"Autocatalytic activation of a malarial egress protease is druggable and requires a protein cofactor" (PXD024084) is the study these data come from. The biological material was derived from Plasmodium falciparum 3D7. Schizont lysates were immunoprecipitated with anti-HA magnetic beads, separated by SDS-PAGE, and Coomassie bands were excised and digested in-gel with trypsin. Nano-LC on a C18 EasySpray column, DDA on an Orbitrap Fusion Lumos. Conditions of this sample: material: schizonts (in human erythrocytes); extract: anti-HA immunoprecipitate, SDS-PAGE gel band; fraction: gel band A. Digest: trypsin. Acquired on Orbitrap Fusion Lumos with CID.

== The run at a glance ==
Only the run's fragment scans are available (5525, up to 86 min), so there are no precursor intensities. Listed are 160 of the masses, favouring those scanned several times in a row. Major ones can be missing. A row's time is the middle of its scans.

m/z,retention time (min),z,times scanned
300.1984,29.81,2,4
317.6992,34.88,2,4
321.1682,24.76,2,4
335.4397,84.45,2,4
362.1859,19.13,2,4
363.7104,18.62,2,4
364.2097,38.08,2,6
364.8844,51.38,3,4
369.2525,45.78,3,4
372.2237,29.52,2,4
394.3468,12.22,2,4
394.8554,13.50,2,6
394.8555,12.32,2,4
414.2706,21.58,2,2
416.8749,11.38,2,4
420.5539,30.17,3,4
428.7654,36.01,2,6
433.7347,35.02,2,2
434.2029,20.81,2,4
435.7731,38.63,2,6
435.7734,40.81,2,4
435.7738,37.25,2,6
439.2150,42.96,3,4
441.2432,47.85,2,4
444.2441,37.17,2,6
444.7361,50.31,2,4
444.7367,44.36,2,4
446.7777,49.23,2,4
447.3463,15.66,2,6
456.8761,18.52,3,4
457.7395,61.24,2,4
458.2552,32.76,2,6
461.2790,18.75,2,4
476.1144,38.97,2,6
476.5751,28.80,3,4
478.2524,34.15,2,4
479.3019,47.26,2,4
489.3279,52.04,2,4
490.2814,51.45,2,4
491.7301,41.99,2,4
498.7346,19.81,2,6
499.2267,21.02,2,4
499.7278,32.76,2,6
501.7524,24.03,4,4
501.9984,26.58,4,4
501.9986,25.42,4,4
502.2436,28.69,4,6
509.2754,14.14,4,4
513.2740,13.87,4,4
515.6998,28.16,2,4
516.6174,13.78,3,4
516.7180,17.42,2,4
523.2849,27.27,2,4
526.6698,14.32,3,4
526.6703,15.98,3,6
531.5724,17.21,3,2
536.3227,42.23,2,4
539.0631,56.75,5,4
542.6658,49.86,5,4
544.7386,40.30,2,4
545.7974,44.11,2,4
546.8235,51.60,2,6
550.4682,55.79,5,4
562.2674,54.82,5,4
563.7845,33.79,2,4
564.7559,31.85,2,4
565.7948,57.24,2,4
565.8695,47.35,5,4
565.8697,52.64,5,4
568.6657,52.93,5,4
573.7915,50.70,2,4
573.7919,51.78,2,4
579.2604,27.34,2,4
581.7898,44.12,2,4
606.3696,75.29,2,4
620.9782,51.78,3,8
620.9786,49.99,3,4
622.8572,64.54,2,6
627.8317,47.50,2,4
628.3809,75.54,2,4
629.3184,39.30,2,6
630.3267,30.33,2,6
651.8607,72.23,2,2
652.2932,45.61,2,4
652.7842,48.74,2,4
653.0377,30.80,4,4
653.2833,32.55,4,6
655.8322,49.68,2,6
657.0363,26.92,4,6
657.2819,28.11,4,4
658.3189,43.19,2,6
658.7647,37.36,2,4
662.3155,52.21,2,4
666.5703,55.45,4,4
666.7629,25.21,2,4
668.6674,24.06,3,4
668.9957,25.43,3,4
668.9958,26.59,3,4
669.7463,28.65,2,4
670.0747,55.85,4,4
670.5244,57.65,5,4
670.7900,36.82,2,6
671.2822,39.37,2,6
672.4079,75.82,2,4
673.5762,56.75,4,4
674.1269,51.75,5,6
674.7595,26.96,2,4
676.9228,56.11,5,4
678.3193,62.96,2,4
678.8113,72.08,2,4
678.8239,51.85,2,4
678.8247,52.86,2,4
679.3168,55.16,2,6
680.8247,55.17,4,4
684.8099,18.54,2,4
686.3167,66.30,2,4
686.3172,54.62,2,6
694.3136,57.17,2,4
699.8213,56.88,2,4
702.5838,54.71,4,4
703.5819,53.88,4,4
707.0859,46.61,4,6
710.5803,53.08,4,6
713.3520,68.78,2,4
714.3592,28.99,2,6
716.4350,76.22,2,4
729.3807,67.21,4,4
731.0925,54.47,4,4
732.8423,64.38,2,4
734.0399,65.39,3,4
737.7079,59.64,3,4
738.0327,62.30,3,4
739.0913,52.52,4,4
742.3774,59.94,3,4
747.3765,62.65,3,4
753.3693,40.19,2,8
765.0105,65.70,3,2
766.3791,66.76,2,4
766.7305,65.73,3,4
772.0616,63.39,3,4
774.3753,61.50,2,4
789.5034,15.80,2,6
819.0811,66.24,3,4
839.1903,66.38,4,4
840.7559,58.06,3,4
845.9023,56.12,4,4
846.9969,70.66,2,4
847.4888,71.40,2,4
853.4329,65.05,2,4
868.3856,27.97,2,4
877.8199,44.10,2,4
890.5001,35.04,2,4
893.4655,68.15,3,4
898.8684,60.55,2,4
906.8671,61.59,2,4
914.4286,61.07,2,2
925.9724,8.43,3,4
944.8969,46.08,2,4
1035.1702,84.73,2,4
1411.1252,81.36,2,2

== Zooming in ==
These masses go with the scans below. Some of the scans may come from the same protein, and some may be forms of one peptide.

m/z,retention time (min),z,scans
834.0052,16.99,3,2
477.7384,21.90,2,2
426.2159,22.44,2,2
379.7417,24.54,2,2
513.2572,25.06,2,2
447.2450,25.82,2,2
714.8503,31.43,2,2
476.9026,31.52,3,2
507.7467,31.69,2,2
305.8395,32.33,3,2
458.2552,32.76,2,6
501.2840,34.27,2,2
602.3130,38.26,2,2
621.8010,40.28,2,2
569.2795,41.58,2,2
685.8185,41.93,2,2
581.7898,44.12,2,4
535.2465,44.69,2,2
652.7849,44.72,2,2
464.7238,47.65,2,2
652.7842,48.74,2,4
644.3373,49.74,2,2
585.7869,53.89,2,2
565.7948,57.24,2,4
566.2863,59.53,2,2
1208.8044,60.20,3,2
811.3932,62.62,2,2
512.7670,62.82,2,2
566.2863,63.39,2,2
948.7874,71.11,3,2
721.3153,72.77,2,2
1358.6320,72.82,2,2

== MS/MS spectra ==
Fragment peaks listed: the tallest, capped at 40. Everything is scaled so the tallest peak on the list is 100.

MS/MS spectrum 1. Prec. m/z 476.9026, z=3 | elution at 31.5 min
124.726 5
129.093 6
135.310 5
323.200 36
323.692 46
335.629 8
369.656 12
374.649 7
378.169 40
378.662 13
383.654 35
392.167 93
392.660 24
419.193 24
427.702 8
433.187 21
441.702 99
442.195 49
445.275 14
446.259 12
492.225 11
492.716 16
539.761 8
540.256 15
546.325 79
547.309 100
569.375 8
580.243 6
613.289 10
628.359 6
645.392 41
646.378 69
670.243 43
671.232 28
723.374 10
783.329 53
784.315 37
Candidates:
* SHSDENIVTLQ[Deamidated]GK, probability 20%
* SHSDEN[Deamidated]IVTLQGK, probability 10%
The site of the modification is ambiguous.
Source protein: Serine-repeat antigen protein 6 (SERA6, Q9TY96), if the peptide is right
Assignments (best match): 446.259 y(4) | 547.309 y(5) | 646.378 y(6) | 323.692 y(6)++ | 670.243 b(6) | 335.629 b(6)++ | 783.329 b(7) | 392.167 b(7)++ | 441.702 b(8)++ | 492.225 b(9)++ | 613.289 b(11)++ | 383.654 b(7)-NH3++ | 433.187 b(8)-NH3++ | 539.761 b(10)-H2O++ | 540.256 b(10)-NH3++

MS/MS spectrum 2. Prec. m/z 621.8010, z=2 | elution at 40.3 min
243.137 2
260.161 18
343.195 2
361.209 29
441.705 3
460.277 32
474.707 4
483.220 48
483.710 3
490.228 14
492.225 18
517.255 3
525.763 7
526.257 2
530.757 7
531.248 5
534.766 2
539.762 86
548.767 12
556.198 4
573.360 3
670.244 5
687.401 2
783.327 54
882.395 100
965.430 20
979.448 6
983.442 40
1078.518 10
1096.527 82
Candidates:
* SHSDENIVTLQ, probability 99%
Source protein: Serine-repeat antigen protein 6 (SERA6, Q9TY96)
Assignments: 260.161 y(2) | 361.209 y(3) | 460.277 y(4) | 573.360 y(5) | 687.401 y(6) | 556.198 b(5) | 670.244 b(6) | 783.327 b(7) | 882.395 b(8) | 441.705 b(8)++ | 983.442 b(9) | 492.225 b(9)++ | 1096.527 b(10) | 548.767 b(10)++ | 243.137 y(2)-NH3 | 343.195 y(3)-H2O | 965.430 b(9)-H2O | 483.220 b(9)-H2O++ | 483.710 b(9)-NH3++ | 1078.518 b(10)-H2O | 539.762 b(10)-H2O++

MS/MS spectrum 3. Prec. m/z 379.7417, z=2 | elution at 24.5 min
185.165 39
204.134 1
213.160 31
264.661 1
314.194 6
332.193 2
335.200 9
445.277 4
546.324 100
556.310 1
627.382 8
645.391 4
Candidates:
* IVTLQGK, probability 99%
Source protein: Serine-repeat antigen protein 6 (SERA6, Q9TY96)
Assignments: 204.134 y(2) | 332.193 y(3) | 445.277 y(4) | 546.324 y(5) | 645.391 y(6) | 213.160 b(2) | 264.661 y(5)-H2O++ | 627.382 y(6)-H2O | 314.194 y(6)-H2O++ | 185.165 a(2)

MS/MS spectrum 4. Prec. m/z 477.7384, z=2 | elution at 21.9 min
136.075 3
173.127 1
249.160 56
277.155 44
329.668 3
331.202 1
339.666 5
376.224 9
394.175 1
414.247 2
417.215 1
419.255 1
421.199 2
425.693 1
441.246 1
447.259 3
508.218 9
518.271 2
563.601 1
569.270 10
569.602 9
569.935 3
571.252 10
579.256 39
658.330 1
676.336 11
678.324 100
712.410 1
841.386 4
Candidates:
* LYVANC[Carbamidomethyl]SK, probability 99%
Source protein: Serine-repeat antigen protein 6 (SERA6, Q9TY96)
Assignments: 394.175 y(3) | 508.218 y(4) | 579.256 y(5) | 678.324 y(6) | 339.666 y(6)++ | 841.386 y(7) | 421.199 y(7)++ | 277.155 b(2) | 376.224 b(3) | 447.259 b(4) | 249.160 a(2) | 136.075 imm Y

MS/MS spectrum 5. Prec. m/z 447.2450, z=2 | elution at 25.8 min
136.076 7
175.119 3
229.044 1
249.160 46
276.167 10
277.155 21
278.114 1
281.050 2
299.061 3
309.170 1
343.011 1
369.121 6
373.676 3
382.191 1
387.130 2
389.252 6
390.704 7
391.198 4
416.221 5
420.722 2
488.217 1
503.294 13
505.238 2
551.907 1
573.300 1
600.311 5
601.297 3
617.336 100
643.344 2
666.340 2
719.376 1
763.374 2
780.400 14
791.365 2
Candidates:
* IYNNLTR, probability 99%
Source protein: Serine-repeat antigen protein 6 (SERA6, Q9TY96)
Assignments: 175.119 y(1) | 276.167 y(2) | 389.252 y(3) | 503.294 y(4) | 617.336 y(5) | 309.170 y(5)++ | 780.400 y(6) | 390.704 y(6)++ | 277.155 b(2) | 391.198 b(3) | 505.238 b(4) | 719.376 b(6) | 763.374 y(6)-NH3 | 382.191 y(6)-NH3++ | 488.217 b(4)-NH3 | 600.311 b(5)-H2O | 601.297 b(5)-NH3 | 249.160 a(2) | 278.114 int YN | 136.076 imm Y

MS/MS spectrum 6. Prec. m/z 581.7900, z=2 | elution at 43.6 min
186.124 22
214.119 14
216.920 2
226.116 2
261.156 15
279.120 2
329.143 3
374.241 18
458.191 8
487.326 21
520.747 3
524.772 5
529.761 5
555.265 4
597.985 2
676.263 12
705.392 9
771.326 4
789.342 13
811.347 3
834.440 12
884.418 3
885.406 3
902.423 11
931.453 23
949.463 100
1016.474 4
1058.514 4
Candidates:
* NVDEW[Dioxidation]ILNK, probability 90%
Source protein: Serine-repeat antigen protein 6 (SERA6, Q9TY96)
Assignments: 261.156 y(2) | 374.241 y(3) | 487.326 y(4) | 705.392 y(5) | 834.440 y(6) | 949.463 y(7) | 524.772 y(8)++ | 214.119 b(2) | 329.143 b(3) | 458.191 b(4) | 676.263 b(5) | 789.342 b(6) | 902.423 b(7) | 1016.474 b(8) | 931.453 y(7)-H2O | 771.326 b(6)-H2O | 884.418 b(7)-H2O | 885.406 b(7)-NH3 | 186.124 a(2)

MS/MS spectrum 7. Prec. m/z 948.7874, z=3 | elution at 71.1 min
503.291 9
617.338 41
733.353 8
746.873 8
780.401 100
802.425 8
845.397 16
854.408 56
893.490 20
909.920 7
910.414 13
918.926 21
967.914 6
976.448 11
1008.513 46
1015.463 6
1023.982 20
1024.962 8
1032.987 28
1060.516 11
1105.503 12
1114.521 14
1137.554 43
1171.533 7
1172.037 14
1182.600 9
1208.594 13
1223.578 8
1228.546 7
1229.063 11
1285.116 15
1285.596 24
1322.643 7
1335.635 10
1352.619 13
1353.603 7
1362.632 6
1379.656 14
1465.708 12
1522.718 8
Compared with scan 5, this peptide measures about 1950.86 Da heavier. Shared peaks include that scan's y(4), y(5) and y(6).
Candidates:
* KVDTSGTLEEYELGNAEDIYNNLTR, probability 99%
Source protein: Serine-repeat antigen protein 6 (SERA6, Q9TY96)
Assignments: 503.291 y(4) | 617.338 y(5) | 780.401 y(6) | 893.490 y(7) | 1008.513 y(8) | 1137.554 y(9) | 1208.594 y(10) | 1322.643 y(11) | 1379.656 y(12) | 746.873 y(13)++ | 802.425 b(8) | 1060.516 b(10) | 1223.578 b(11) | 1352.619 b(12) | 1465.708 b(13) | 733.353 b(13)++ | 1522.718 b(14) | 854.408 b(16)++ | 918.926 b(17)++ | 976.448 b(18)++ | 1032.987 b(19)++ | 1114.521 b(20)++ | 1171.533 b(21)++ | 1228.546 b(22)++ | 1285.116 b(23)++ | 1335.635 b(24)++ | 1362.632 y(12)-NH3 | 845.397 b(16)-H2O++ | 909.920 b(17)-H2O++ | 910.414 b(17)-NH3++ | 967.914 b(18)-NH3++ | 1023.982 b(19)-H2O++ | 1105.503 b(20)-H2O++ | 1172.037 b(21)++ isotope

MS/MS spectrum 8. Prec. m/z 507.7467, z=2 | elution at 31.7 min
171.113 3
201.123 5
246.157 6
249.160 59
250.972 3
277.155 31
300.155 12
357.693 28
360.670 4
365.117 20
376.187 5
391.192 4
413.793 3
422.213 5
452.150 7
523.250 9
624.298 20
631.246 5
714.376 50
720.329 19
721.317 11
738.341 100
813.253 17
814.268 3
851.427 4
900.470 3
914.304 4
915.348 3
Candidates:
* YLNTFNDK, probability 99%
Source protein: Serine-repeat antigen protein 6 (SERA6, Q9TY96)
Assignments: 523.250 y(4) | 624.298 y(5) | 738.341 y(6) | 851.427 y(7) | 277.155 b(2) | 720.329 y(6)-H2O | 721.317 y(6)-NH3 | 360.670 y(6)-H2O++ | 249.160 a(2)

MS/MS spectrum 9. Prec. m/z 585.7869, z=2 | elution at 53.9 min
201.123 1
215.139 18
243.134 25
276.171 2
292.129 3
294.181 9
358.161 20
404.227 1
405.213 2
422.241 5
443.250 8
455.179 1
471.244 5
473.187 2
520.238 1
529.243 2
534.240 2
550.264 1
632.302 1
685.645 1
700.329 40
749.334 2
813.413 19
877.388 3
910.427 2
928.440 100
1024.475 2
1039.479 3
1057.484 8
Candidates:
* LEDLDYQFK, probability 98%
Source protein: Serine-repeat antigen protein 6 (SERA6, Q9TY96)
Assignments: 294.181 y(2) | 422.241 y(3) | 700.329 y(5) | 813.413 y(6) | 928.440 y(7) | 1057.484 y(8) | 529.243 y(8)++ | 243.134 b(2) | 358.161 b(3) | 471.244 b(4) | 749.334 b(6) | 877.388 b(7) | 276.171 y(2)-H2O | 404.227 y(3)-H2O | 405.213 y(3)-NH3 | 910.427 y(7)-H2O | 1039.479 y(8)-H2O | 520.238 y(8)-H2O++ | 215.139 a(2) | 443.250 a(4) | 292.129 int YQ | 473.187 int EDLD

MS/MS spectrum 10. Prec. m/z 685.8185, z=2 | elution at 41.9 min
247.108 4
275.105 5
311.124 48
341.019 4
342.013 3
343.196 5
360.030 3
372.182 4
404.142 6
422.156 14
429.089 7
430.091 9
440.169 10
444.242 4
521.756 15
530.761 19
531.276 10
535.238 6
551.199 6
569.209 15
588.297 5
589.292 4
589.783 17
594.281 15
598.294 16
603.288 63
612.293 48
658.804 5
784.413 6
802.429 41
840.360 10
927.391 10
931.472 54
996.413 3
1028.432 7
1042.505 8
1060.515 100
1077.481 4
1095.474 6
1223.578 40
Compared with scan 7, the neutral mass is about 1473.72 Da lighter. The peaks in common include scan 7's b(8), b(10) and b(11).
Candidates:
* KVDTSGTLEEYE, probability 99%
Source protein: Serine-repeat antigen protein 6 (SERA6, Q9TY96)
Assignments: 311.124 y(2) | 440.169 y(3) | 569.209 y(4) | 840.360 y(7) | 927.391 y(8) | 1028.432 y(9) | 343.196 b(3) | 444.242 b(4) | 531.276 b(5) | 588.297 b(6) | 802.429 b(8) | 931.472 b(9) | 1060.515 b(10) | 530.761 b(10)++ | 1223.578 b(11) | 612.293 b(11)++ | 422.156 y(3)-H2O | 551.199 y(4)-H2O | 784.413 b(8)-H2O | 1042.505 b(10)-H2O | 521.756 b(10)-H2O++ | 603.288 b(11)-H2O++ | 535.238 int LEEY

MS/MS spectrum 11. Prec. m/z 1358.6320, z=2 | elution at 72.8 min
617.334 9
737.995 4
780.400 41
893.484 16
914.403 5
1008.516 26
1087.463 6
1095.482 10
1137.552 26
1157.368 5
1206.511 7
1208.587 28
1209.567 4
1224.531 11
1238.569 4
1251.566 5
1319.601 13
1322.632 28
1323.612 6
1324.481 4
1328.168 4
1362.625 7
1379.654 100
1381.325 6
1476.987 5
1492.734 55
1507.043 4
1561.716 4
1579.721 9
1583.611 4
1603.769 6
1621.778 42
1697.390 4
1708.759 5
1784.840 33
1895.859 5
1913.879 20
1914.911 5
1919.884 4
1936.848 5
Compared with scan 7, the neutral mass is about 128.09 Da lighter. The peaks in common include that scan's y(5), y(6), y(7), y(8), y(9), y(10), y(11) and y(12). Shifted by that mass: scan 7's b(11) to 1095.482 (b(10) here), b(12) to 1224.531 (b(11) here).
Candidates:
* VDTSGTLEEYELGNAEDIYNNLTR, probability 99%
Source protein: Serine-repeat antigen protein 6 (SERA6, Q9TY96)
Assignments: 617.334 y(5) | 780.400 y(6) | 893.484 y(7) | 1008.516 y(8) | 1137.552 y(9) | 1208.587 y(10) | 1322.632 y(11) | 1379.654 y(12) | 1492.734 y(13) | 1621.778 y(14) | 1784.840 y(15) | 1913.879 y(16) | 1251.566 y(22)++ | 1095.482 b(10) | 1224.531 b(11) | 1579.721 b(15) | 1708.759 b(16) | 1936.848 b(18) | 1362.625 y(12)-NH3 | 1603.769 y(14)-H2O | 1895.859 y(16)-H2O | 914.403 b(9)-H2O | 1206.511 b(11)-H2O | 1319.601 b(12)-H2O | 1561.716 b(15)-H2O

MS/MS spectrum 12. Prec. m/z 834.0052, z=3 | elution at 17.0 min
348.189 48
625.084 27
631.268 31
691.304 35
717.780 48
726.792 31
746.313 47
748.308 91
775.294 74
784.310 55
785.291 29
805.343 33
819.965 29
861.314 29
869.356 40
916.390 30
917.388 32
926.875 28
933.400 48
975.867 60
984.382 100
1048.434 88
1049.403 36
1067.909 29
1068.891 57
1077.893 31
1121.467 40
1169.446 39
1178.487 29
Candidates:
* EEFKNDDKEN[Deamidated]SDDQNNNDSNK, probability 75%
* EEFKN[Deamidated]DDKENSDDQNNNDSNK, probability 10%
The site of the modification is ambiguous.
Source protein: Serine-repeat antigen protein 6 (SERA6, Q9TY96)
Assignments (best match): 348.189 y(3) | 691.304 y(6) | 805.343 y(7) | 933.400 y(8) | 1048.434 y(9) | 869.356 y(15)++ | 926.875 y(16)++ | 1121.467 y(19)++ | 726.792 b(12)++ | 784.310 b(13)++ | 916.390 y(8)-NH3 | 631.268 b(5)-NH3 | 746.313 b(6)-NH3 | 861.314 b(7)-NH3 | 717.780 b(12)-H2O++ | 775.294 b(13)-H2O++ | 1067.909 b(18)-H2O++ | 917.388 y(8)-NH3 isotope

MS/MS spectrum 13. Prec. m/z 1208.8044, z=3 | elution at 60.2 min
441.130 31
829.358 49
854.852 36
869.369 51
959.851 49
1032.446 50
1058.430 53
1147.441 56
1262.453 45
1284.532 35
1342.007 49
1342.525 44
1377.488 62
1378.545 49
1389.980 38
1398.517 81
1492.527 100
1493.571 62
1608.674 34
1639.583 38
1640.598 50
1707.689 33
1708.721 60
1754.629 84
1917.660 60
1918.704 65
Candidates:
* KDDENNINN[Deamidated]GDTNYVYDFDDDDYDNNSYEK, probability 80%
* KDDENNIN[Deamidated]NGDTNYVYDFDDDDYDNNSYEK, probability 5%
The site of the modification is ambiguous.
Source protein: Serine-repeat antigen protein 6 (SERA6, Q9TY96)
Assignments (best match): 869.369 y(7) | 1032.446 y(8) | 1147.441 y(9) | 1262.453 y(10) | 1377.488 y(11) | 1492.527 y(12) | 1639.583 y(13) | 1754.629 y(14) | 1917.660 y(15) | 1398.517 y(23)++ | 829.358 b(7) | 1058.430 b(9) | 1707.689 b(15) | 1378.545 b(23)++ | 1389.980 y(23)-NH3++ | 1640.598 y(13) isotope

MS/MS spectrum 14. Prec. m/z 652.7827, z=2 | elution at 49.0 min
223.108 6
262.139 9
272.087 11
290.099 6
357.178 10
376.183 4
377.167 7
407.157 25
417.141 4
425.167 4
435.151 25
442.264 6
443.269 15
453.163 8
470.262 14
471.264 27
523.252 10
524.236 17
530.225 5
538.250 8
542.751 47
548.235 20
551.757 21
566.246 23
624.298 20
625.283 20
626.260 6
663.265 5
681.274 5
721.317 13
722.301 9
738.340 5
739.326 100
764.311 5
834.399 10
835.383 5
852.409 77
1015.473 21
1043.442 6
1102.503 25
Candidates:
* SDSYLNTFN[Deamidated]DK, probability 55%
* SDSYLN[Deamidated]TFNDK, probability 45%
The site of the modification is ambiguous.
Source protein: Serine-repeat antigen protein 6 (SERA6, Q9TY96)
Assignments (best match): 262.139 y(2) | 377.167 y(3) | 524.236 y(4) | 625.283 y(5) | 739.326 y(6) | 852.409 y(7) | 1015.473 y(8) | 1102.503 y(9) | 551.757 y(9)++ | 290.099 b(3) | 453.163 b(4) | 566.246 b(5) | 1043.442 b(9) | 721.317 y(6)-H2O | 722.301 y(6)-NH3 | 834.399 y(7)-H2O | 835.383 y(7)-NH3 | 542.751 y(9)-H2O++ | 272.087 b(3)-H2O | 435.151 b(4)-H2O | 548.235 b(5)-H2O | 663.265 b(6)-NH3 | 764.311 b(7)-NH3 | 425.167 a(4) | 538.250 a(5)

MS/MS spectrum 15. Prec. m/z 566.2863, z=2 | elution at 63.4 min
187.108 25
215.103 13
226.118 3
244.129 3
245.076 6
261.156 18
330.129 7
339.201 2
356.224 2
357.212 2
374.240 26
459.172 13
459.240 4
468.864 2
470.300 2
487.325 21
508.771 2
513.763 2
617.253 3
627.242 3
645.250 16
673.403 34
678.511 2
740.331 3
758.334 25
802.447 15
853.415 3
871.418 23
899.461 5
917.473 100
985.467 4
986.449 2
Relative to scan 6, this peptide measures about 31.01 Da lighter. Shared peaks include scan 6's y(2), y(3) and y(4). Shifted by that mass: scan 6's b(5) to 645.250, b(6) to 758.334, b(7) to 871.418, b(8) to 985.467.
Candidates:
* N[Deamidated]VDEWILNK, probability 99%
Source protein: Serine-repeat antigen protein 6 (SERA6, Q9TY96)
Assignments: 261.156 y(2) | 374.240 y(3) | 487.325 y(4) | 673.403 y(5) | 802.447 y(6) | 917.473 y(7) | 459.240 y(7)++ | 508.771 y(8)++ | 215.103 b(2) | 330.129 b(3) | 459.172 b(4) | 645.250 b(5) | 758.334 b(6) | 871.418 b(7) | 985.467 b(8) | 244.129 y(2)-NH3 | 357.212 y(3)-NH3 | 470.300 y(4)-NH3 | 899.461 y(7)-H2O | 627.242 b(5)-H2O | 740.331 b(6)-H2O | 853.415 b(7)-H2O | 187.108 a(2) | 617.253 a(5) | 245.076 int DE

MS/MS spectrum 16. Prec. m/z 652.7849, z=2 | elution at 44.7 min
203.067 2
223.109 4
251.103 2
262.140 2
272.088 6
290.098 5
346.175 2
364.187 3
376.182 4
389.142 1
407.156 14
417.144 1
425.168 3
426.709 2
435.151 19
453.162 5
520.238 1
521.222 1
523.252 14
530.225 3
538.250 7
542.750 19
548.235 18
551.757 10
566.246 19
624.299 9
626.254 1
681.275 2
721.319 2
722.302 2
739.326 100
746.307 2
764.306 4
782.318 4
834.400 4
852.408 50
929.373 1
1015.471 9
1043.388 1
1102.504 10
Candidates:
* SDSYLN[Deamidated]TFNDK, probability 99%
Source protein: Serine-repeat antigen protein 6 (SERA6, Q9TY96)
Assignments: 262.140 y(2) | 376.182 y(3) | 523.252 y(4) | 624.299 y(5) | 739.326 y(6) | 852.408 y(7) | 426.709 y(7)++ | 1015.471 y(8) | 1102.504 y(9) | 551.757 y(9)++ | 203.067 b(2) | 290.098 b(3) | 453.162 b(4) | 566.246 b(5) | 681.275 b(6) | 782.318 b(7) | 721.319 y(6)-H2O | 722.302 y(6)-NH3 | 834.400 y(7)-H2O | 542.750 y(9)-H2O++ | 272.088 b(3)-H2O | 435.151 b(4)-H2O | 548.235 b(5)-H2O | 764.306 b(7)-H2O | 425.168 a(4) | 538.250 a(5) | 223.109 int SY-CO | 251.103 int SY | 346.175 int SYL-H2O | 364.187 int SYL

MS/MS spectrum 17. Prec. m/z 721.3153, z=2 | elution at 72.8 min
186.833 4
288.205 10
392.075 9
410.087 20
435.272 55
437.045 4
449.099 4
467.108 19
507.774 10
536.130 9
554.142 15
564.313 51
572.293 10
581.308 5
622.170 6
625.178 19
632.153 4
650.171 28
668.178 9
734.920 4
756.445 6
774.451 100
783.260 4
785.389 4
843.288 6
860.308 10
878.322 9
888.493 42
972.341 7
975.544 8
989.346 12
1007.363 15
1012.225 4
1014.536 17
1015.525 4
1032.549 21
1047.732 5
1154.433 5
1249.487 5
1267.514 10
Candidates:
* C[Trioxidation]EEGSNPLEFLR, probability 85%
Source protein: Serine-repeat antigen protein 6 (SERA6, Q9TY96)
Assignments: 288.205 y(2) | 435.272 y(3) | 564.313 y(4) | 774.451 y(6) | 888.493 y(7) | 1032.549 y(9) | 410.087 b(3) | 467.108 b(4) | 554.142 b(5) | 668.178 b(6) | 878.322 b(8) | 1007.363 b(9) | 1154.433 b(10) | 1267.514 b(11) | 756.445 y(6)-H2O | 1014.536 y(9)-H2O | 1015.525 y(9)-NH3 | 507.774 y(9)-H2O++ | 572.293 y(10)-H2O++ | 392.075 b(3)-H2O | 449.099 b(4)-H2O | 536.130 b(5)-H2O | 650.171 b(6)-H2O | 860.308 b(8)-H2O | 989.346 b(9)-H2O

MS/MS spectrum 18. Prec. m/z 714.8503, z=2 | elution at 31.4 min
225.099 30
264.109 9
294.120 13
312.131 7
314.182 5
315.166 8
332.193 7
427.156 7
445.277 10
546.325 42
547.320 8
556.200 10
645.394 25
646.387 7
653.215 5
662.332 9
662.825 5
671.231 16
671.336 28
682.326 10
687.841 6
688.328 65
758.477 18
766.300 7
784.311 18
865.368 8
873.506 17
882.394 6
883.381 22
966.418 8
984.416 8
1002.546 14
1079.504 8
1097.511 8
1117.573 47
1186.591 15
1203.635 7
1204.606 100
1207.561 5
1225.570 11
Compared with scan 3, this peptide measures about 670.22 Da heavier. Shared peaks include scan 3's y(3), y(4), y(5) and y(6). Moved by the same mass: that scan's b(2) to 883.381 (b(8) here).
Candidates:
* SHSDEN[Deamidated]IVTLQGK, probability 99%
Source protein: Serine-repeat antigen protein 6 (SERA6, Q9TY96)
Assignments: 332.193 y(3) | 445.277 y(4) | 546.325 y(5) | 645.394 y(6) | 758.477 y(7) | 873.506 y(8) | 1002.546 y(9) | 1117.573 y(10) | 1204.606 y(11) | 671.336 y(12)++ | 225.099 b(2) | 312.131 b(3) | 427.156 b(4) | 556.200 b(5) | 671.231 b(6) | 784.311 b(7) | 883.381 b(8) | 1097.511 b(10) | 1225.570 b(11) | 314.182 y(3)-H2O | 315.166 y(3)-NH3 | 1186.591 y(11)-H2O | 662.332 y(12)-H2O++ | 662.825 y(12)-NH3++ | 294.120 b(3)-H2O | 653.215 b(6)-H2O | 766.300 b(7)-H2O | 865.368 b(8)-H2O | 966.418 b(9)-H2O | 1079.504 b(10)-H2O | 1207.561 b(11)-H2O

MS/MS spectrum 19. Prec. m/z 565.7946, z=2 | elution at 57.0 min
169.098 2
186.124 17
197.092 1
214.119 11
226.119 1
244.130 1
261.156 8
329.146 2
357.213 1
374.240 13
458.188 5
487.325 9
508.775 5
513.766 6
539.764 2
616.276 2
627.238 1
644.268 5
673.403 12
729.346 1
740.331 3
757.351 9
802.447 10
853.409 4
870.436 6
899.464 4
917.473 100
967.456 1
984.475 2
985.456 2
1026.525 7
Against scan 15, this peptide measures about 0.98 Da lighter. The peaks in common include scan 15's y(2), y(3), y(4), y(5), y(6), y(7) and y(8)++. Moved by the same mass: that scan's b(2) to 214.119, b(3) to 329.146, b(4) to 458.188, b(5) to 644.268, b(6) to 757.351.
Candidates:
* NVDEWILNK, probability 99%
Source protein: Serine-repeat antigen protein 6 (SERA6, Q9TY96)
Assignments: 261.156 y(2) | 374.240 y(3) | 487.325 y(4) | 673.403 y(5) | 802.447 y(6) | 917.473 y(7) | 508.775 y(8)++ | 214.119 b(2) | 329.146 b(3) | 458.188 b(4) | 644.268 b(5) | 757.351 b(6) | 870.436 b(7) | 984.475 b(8) | 244.130 y(2)-NH3 | 357.213 y(3)-NH3 | 899.464 y(7)-H2O | 197.092 b(2)-NH3 | 627.238 b(5)-NH3 | 740.331 b(6)-NH3 | 853.409 b(7)-NH3 | 967.456 b(8)-NH3 | 186.124 a(2) | 616.276 a(5)

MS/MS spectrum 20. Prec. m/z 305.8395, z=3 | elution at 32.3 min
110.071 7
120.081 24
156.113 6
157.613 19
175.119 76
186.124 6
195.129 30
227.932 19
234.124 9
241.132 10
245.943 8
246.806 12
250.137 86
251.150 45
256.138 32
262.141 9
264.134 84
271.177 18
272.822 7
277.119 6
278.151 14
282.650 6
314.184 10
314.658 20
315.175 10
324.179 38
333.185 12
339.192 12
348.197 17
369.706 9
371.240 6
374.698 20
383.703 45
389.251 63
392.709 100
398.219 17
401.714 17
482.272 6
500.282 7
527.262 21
Candidates:
* LHFETIR, probability 98%
Source protein: Serine-repeat antigen protein 6 (SERA6, Q9TY96)
Assignments: 175.119 y(1) | 389.251 y(3) | 195.129 y(3)++ | 333.185 y(5)++ | 401.714 y(6)++ | 251.150 b(2) | 398.219 b(3) | 527.262 b(4) | 264.134 b(4)++ | 314.658 b(5)++ | 271.177 y(2)-NH3 | 371.240 y(3)-H2O | 186.124 y(3)-H2O++ | 500.282 y(4)-H2O | 324.179 y(5)-H2O++ | 392.709 y(6)-H2O++ | 277.119 int FE | 110.071 imm H | 120.081 imm F

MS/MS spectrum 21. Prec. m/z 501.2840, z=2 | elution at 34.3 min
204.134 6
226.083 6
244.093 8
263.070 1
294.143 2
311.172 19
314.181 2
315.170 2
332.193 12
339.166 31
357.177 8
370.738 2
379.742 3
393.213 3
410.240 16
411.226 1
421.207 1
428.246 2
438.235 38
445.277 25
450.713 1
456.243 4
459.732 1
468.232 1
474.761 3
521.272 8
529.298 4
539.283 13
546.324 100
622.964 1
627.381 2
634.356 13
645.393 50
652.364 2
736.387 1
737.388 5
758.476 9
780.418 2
Against scan 3, the neutral mass is about 243.08 Da heavier. The peaks in common include that scan's y(2), y(3), y(4), y(5) and y(6). Shifted by that mass: scan 3's b(2) to 456.243 (b(4) here).
Candidates:
* ENIVTLQGK, probability 99%
Source protein: Serine-repeat antigen protein 6 (SERA6, Q9TY96)
Assignments: 204.134 y(2) | 332.193 y(3) | 445.277 y(4) | 546.324 y(5) | 645.393 y(6) | 758.476 y(7) | 379.742 y(7)++ | 244.093 b(2) | 357.177 b(3) | 456.243 b(4) | 314.181 y(3)-H2O | 315.170 y(3)-NH3 | 428.246 y(4)-NH3 | 529.298 y(5)-NH3 | 627.381 y(6)-H2O | 370.738 y(7)-H2O++ | 226.083 b(2)-H2O | 339.166 b(3)-H2O | 438.235 b(4)-H2O | 539.283 b(5)-H2O | 652.364 b(6)-H2O | 780.418 b(7)-H2O

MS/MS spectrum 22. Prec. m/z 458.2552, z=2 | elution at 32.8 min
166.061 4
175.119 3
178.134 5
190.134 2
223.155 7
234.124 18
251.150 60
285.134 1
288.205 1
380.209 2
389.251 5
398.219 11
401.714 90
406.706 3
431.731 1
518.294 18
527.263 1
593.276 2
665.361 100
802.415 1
The same neutral mass as scan 20, at another charge and at about the same time. Shared peaks include that scan's b(2), b(3), b(4), y(1), y(3) and y(6)++.
Candidates:
* LHFETIR, probability 99%
Source protein: Serine-repeat antigen protein 6 (SERA6, Q9TY96)
Assignments: 175.119 y(1) | 288.205 y(2) | 389.251 y(3) | 518.294 y(4) | 665.361 y(5) | 802.415 y(6) | 401.714 y(6)++ | 251.150 b(2) | 398.219 b(3) | 527.263 b(4) | 380.209 b(3)-H2O | 223.155 a(2) | 285.134 int HF

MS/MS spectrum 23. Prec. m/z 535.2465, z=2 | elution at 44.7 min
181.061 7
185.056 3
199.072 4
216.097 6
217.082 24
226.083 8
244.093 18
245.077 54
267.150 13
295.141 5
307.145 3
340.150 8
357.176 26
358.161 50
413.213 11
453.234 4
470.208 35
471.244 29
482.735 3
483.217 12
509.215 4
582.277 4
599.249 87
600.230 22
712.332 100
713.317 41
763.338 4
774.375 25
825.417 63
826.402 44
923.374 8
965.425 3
Candidates:
* N[Deamidated]ELLEYC[Carbamidomethyl]K, probability 98%
Source protein: Serine-repeat antigen protein 6 (SERA6, Q9TY96)
Assignments: 307.145 y(2) | 470.208 y(3) | 599.249 y(4) | 712.332 y(5) | 825.417 y(6) | 413.213 y(6)++ | 245.077 b(2) | 358.161 b(3) | 471.244 b(4) | 923.374 b(7) | 340.150 b(3)-H2O | 453.234 b(4)-H2O | 582.277 b(5)-H2O | 217.082 a(2)

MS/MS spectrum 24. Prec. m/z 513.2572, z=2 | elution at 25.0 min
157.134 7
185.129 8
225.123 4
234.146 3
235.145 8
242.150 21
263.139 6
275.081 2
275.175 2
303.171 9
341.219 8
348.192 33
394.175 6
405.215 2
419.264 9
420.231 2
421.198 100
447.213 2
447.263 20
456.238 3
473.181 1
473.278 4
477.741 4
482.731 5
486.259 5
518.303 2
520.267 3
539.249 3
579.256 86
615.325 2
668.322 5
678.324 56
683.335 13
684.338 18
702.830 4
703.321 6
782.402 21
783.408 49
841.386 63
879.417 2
Relative to scan 4, the neutral mass is about 71.04 Da heavier. Recurring here: scan 4's y(3), y(5), y(6), y(7) and y(7)++. Shifted by that mass: scan 4's b(2) to 348.192 (b(3) here), b(3) to 447.263 (b(4) here), b(4) to 518.303 (b(5) here).
Candidates:
* ALYVANC[Carbamidomethyl]SK, probability 99%
Source protein: Serine-repeat antigen protein 6 (SERA6, Q9TY96)
Assignments: 234.146 y(2) | 394.175 y(3) | 579.256 y(5) | 678.324 y(6) | 841.386 y(7) | 421.198 y(7)++ | 477.741 y(8)++ | 185.129 b(2) | 348.192 b(3) | 447.263 b(4) | 518.303 b(5) | 879.417 b(8) | 157.134 a(2) | 419.264 a(4) | 235.145 int YV-CO | 263.139 int YV | 275.081 int NC[Carbamidomethyl]

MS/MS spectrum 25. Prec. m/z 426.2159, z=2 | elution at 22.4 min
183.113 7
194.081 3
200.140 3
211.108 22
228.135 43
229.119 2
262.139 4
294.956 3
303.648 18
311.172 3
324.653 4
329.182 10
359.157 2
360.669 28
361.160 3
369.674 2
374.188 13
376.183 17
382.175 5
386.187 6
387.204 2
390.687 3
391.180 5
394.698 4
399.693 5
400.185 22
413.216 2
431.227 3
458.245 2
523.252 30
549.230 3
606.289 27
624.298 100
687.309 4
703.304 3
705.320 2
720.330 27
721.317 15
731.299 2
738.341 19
Against scan 8, this peptide measures about 163.06 Da lighter. Shared peaks include scan 8's y(4), y(5) and y(6).
Candidates:
* LNTFNDK, probability 99%
Source protein: Serine-repeat antigen protein 6 (SERA6, Q9TY96)
Assignments: 262.139 y(2) | 376.183 y(3) | 523.252 y(4) | 624.298 y(5) | 738.341 y(6) | 369.674 y(6)++ | 228.135 b(2) | 329.182 b(3) | 705.320 b(6) | 359.157 y(3)-NH3 | 606.289 y(5)-H2O | 303.648 y(5)-H2O++ | 720.330 y(6)-H2O | 721.317 y(6)-NH3 | 360.669 y(6)-H2O++ | 361.160 y(6)-NH3++ | 211.108 b(2)-NH3 | 311.172 b(3)-H2O | 458.245 b(4)-H2O | 687.309 b(6)-H2O | 200.140 a(2)

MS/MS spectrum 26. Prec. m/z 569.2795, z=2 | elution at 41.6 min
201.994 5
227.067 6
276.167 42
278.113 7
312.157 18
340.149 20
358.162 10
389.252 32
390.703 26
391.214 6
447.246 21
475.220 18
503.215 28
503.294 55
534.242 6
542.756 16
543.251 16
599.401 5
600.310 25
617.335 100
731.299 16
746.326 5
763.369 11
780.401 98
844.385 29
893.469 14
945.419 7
Relative to scan 5, the neutral mass is about 244.07 Da heavier. Shared peaks include that scan's y(2), y(3), y(4), y(5), y(6) and y(6)++.
Candidates:
* EDIYNNLTR, probability 99%
Source protein: Serine-repeat antigen protein 6 (SERA6, Q9TY96)
Assignments: 276.167 y(2) | 389.252 y(3) | 503.294 y(4) | 617.335 y(5) | 780.401 y(6) | 390.703 y(6)++ | 447.246 y(7)++ | 358.162 b(3) | 600.310 y(5)-NH3 | 763.369 y(6)-NH3 | 227.067 b(2)-H2O | 340.149 b(3)-H2O | 503.215 b(4)-H2O | 731.299 b(6)-H2O | 844.385 b(7)-H2O | 278.113 int YN

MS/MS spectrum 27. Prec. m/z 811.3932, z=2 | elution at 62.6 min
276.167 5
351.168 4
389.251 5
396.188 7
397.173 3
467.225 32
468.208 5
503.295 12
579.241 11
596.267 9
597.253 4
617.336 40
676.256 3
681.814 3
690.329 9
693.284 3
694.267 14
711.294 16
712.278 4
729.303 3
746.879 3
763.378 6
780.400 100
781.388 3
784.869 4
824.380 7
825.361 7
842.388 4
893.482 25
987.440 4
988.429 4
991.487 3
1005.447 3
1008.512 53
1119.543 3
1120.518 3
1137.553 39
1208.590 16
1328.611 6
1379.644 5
Relative to scan 26, the neutral mass is about 484.23 Da heavier. The peaks in common include scan 26's y(2), y(3), y(4), y(5) and y(6). Moved by the same mass: that scan's b(3) to 842.388 (b(8) here).
Candidates:
* ELGNAEDIYNNLTR, probability 99%
Source protein: Serine-repeat antigen protein 6 (SERA6, Q9TY96)
Assignments: 276.167 y(2) | 389.251 y(3) | 503.295 y(4) | 617.336 y(5) | 780.400 y(6) | 893.482 y(7) | 1008.512 y(8) | 1137.553 y(9) | 1208.590 y(10) | 1379.644 y(12) | 690.329 y(12)++ | 746.879 y(13)++ | 729.303 b(7) | 842.388 b(8) | 1005.447 b(9) | 763.378 y(6)-NH3 | 991.487 y(8)-NH3 | 1119.543 y(9)-H2O | 1120.518 y(9)-NH3 | 681.814 y(12)-NH3++ | 396.188 b(4)-H2O | 397.173 b(4)-NH3 | 467.225 b(5)-H2O | 468.208 b(5)-NH3 | 596.267 b(6)-H2O | 597.253 b(6)-NH3 | 711.294 b(7)-H2O | 712.278 b(7)-NH3 | 824.380 b(8)-H2O | 825.361 b(8)-NH3 | 987.440 b(9)-H2O | 988.429 b(9)-NH3 | 1328.611 b(12)-H2O

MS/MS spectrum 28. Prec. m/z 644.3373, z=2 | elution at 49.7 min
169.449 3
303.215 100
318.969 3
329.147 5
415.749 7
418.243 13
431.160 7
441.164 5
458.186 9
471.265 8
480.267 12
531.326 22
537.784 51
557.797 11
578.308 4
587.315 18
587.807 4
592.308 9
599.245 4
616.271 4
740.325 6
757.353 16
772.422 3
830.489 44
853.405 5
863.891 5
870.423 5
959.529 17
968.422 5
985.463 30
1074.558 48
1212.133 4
Against scan 19, this peptide measures about 157.09 Da heavier. The peaks in common include scan 19's b(3), b(4) and b(6). Shifted by that mass: that scan's y(2) to 418.243 (y(3) here), y(3) to 531.326 (y(4) here), y(5) to 830.489 (y(6) here), y(6) to 959.529 (y(7) here), y(7) to 1074.558 (y(8) here).
Candidates:
* NVDEWILN[Deamidated]KR, probability 99%
Source protein: Serine-repeat antigen protein 6 (SERA6, Q9TY96)
Assignments: 303.215 y(2) | 418.243 y(3) | 531.326 y(4) | 830.489 y(6) | 415.749 y(6)++ | 959.529 y(7) | 480.267 y(7)++ | 1074.558 y(8) | 537.784 y(8)++ | 587.315 y(9)++ | 329.147 b(3) | 458.186 b(4) | 757.353 b(6) | 985.463 b(8) | 471.265 y(7)-H2O++ | 578.308 y(9)-H2O++ | 441.164 b(4)-NH3 | 740.325 b(6)-NH3 | 853.405 b(7)-NH3

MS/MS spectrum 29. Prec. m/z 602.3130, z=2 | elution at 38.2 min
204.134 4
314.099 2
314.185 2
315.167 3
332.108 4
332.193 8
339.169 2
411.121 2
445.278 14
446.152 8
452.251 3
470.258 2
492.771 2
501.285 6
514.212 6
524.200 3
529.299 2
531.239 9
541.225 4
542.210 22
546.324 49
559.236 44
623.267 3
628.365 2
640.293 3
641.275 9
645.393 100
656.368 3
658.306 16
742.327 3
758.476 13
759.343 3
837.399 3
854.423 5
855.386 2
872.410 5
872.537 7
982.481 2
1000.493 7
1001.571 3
Against scan 21, this peptide measures about 202.06 Da heavier. Shared peaks include that scan's y(2), y(3), y(4), y(5), y(6) and y(7). Shifted by that mass: that scan's b(2) to 446.152 (b(4) here), b(3) to 559.236 (b(5) here), b(4) to 658.306 (b(6) here).
Candidates:
* SDENIVTLQGK, probability 99%
Source protein: Serine-repeat antigen protein 6 (SERA6, Q9TY96)
Assignments: 204.134 y(2) | 332.193 y(3) | 445.278 y(4) | 546.324 y(5) | 645.393 y(6) | 758.476 y(7) | 1001.571 y(9) | 501.285 y(9)++ | 332.108 b(3) | 446.152 b(4) | 559.236 b(5) | 658.306 b(6) | 759.343 b(7) | 1000.493 b(9) | 314.185 y(3)-H2O | 315.167 y(3)-NH3 | 529.299 y(5)-NH3 | 628.365 y(6)-NH3 | 492.771 y(9)-NH3++ | 314.099 b(3)-H2O | 541.225 b(5)-H2O | 542.210 b(5)-NH3 | 640.293 b(6)-H2O | 641.275 b(6)-NH3 | 742.327 b(7)-NH3 | 854.423 b(8)-H2O | 982.481 b(9)-H2O | 531.239 a(5)

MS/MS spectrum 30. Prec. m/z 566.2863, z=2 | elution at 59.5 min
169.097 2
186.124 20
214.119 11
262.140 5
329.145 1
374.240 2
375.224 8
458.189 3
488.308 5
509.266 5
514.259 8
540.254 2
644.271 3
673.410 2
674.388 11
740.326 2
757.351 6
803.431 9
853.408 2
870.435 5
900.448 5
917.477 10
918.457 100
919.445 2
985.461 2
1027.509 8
Compared with scan 19, this peptide measures about 0.98 Da heavier. Recurring here: that scan's b(2), b(3), b(4), b(5), b(6) and b(7). Shifted by that mass: scan 19's b(8) to 985.461, y(2) to 262.140, y(3) to 375.224, y(4) to 488.308, y(5) to 674.388.
Candidates:
* NVDEWILN[Deamidated]K, probability 99%
Source protein: Serine-repeat antigen protein 6 (SERA6, Q9TY96)
Assignments: 262.140 y(2) | 375.224 y(3) | 488.308 y(4) | 674.388 y(5) | 803.431 y(6) | 918.457 y(7) | 509.266 y(8)++ | 214.119 b(2) | 329.145 b(3) | 458.189 b(4) | 644.271 b(5) | 757.351 b(6) | 870.435 b(7) | 985.461 b(8) | 900.448 y(7)-H2O | 740.326 b(6)-NH3 | 853.408 b(7)-NH3 | 186.124 a(2)

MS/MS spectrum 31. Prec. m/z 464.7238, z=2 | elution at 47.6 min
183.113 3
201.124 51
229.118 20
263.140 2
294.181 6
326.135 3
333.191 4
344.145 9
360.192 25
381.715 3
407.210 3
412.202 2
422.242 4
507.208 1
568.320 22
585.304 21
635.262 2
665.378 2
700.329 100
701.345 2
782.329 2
Compared with scan 9, this peptide measures about 242.13 Da lighter. Recurring here: that scan's y(2), y(3) and y(5). Moved by the same mass: that scan's b(4) to 229.118 (b(2) here), b(6) to 507.208 (b(4) here), b(7) to 635.262 (b(5) here).
Candidates:
* DLDYQFK, probability 99%
Source protein: Serine-repeat antigen protein 6 (SERA6, Q9TY96)
Assignments: 294.181 y(2) | 422.242 y(3) | 585.304 y(4) | 700.329 y(5) | 407.210 y(6)++ | 229.118 b(2) | 344.145 b(3) | 507.208 b(4) | 635.262 b(5) | 782.329 b(6) | 326.135 b(3)-H2O | 201.124 a(2)

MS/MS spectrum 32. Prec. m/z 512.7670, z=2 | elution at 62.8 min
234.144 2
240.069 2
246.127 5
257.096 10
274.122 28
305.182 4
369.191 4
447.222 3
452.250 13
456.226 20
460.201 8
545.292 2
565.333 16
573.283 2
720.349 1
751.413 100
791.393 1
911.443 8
Candidates:
* LC[Carbamidomethyl]WIFASK, probability 99%
Source protein: Serine-repeat antigen protein 6 (SERA6, Q9TY96)
Assignments: 234.144 y(2) | 305.182 y(3) | 452.250 y(4) | 565.333 y(5) | 751.413 y(6) | 911.443 y(7) | 456.226 y(7)++ | 274.122 b(2) | 460.201 b(3) | 573.283 b(4) | 720.349 b(5) | 791.393 b(6) | 447.222 y(7)-H2O++ | 246.127 a(2) | 545.292 a(4)

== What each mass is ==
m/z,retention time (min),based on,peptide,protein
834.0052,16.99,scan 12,EEFKNDDKEN[Deamidated]SDDQNNNDSNK (site uncertain),SERA6
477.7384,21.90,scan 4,LYVANC[Carbamidomethyl]SK,SERA6
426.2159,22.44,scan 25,LNTFNDK,SERA6
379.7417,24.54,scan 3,IVTLQGK,SERA6
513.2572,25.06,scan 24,ALYVANC[Carbamidomethyl]SK,SERA6
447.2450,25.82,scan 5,IYNNLTR,SERA6
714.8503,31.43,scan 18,SHSDEN[Deamidated]IVTLQGK,SERA6
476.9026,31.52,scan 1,SHSDENIVTLQ[Deamidated]GK (only a guess),"SERA6, if the peptide is right"
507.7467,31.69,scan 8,YLNTFNDK,SERA6
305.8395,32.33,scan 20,LHFETIR,SERA6
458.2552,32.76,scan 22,LHFETIR,SERA6
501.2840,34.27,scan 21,ENIVTLQGK,SERA6
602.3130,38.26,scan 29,SDENIVTLQGK,SERA6
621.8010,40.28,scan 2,SHSDENIVTLQ,SERA6
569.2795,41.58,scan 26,EDIYNNLTR,SERA6
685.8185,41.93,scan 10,KVDTSGTLEEYE,SERA6
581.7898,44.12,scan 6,NVDEW[Dioxidation]ILNK,SERA6
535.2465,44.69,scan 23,N[Deamidated]ELLEYC[Carbamidomethyl]K,SERA6
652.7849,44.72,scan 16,SDSYLN[Deamidated]TFNDK,SERA6
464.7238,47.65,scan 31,DLDYQFK,SERA6
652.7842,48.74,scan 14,SDSYLNTFN[Deamidated]DK (site uncertain),SERA6
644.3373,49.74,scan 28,NVDEWILN[Deamidated]KR,SERA6
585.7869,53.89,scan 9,LEDLDYQFK,SERA6
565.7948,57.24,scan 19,NVDEWILNK,SERA6
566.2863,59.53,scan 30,NVDEWILN[Deamidated]K,SERA6
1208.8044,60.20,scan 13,KDDENNINN[Deamidated]GDTNYVYDFDDDDYDNNSYEK (site uncertain),SERA6
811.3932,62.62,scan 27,ELGNAEDIYNNLTR,SERA6
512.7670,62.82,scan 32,LC[Carbamidomethyl]WIFASK,SERA6
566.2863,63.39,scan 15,N[Deamidated]VDEWILNK,SERA6
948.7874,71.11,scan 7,KVDTSGTLEEYELGNAEDIYNNLTR,SERA6
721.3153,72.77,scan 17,C[Trioxidation]EEGSNPLEFLR,SERA6
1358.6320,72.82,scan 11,VDTSGTLEEYELGNAEDIYNNLTR,SERA6

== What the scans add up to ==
- Scans 2, 3, 4, 5, 6, 7, 8, 9, 10, 11, 12, 13, 14, 15, 16, 17, 18, 19, 20, 21, 22, 23, 24, 25, 26, 27, 28, 29, 30, 31 and 32: 26 peptides of Serine-repeat antigen protein 6 (SERA6, Q9TY96). These scans cover residues 408-424, 428-452, 456-468, 478-487, 503-513, 528-578, 643-657, 669-677 and 684-695 of its 1031 residues. Scan 1 may belong here too.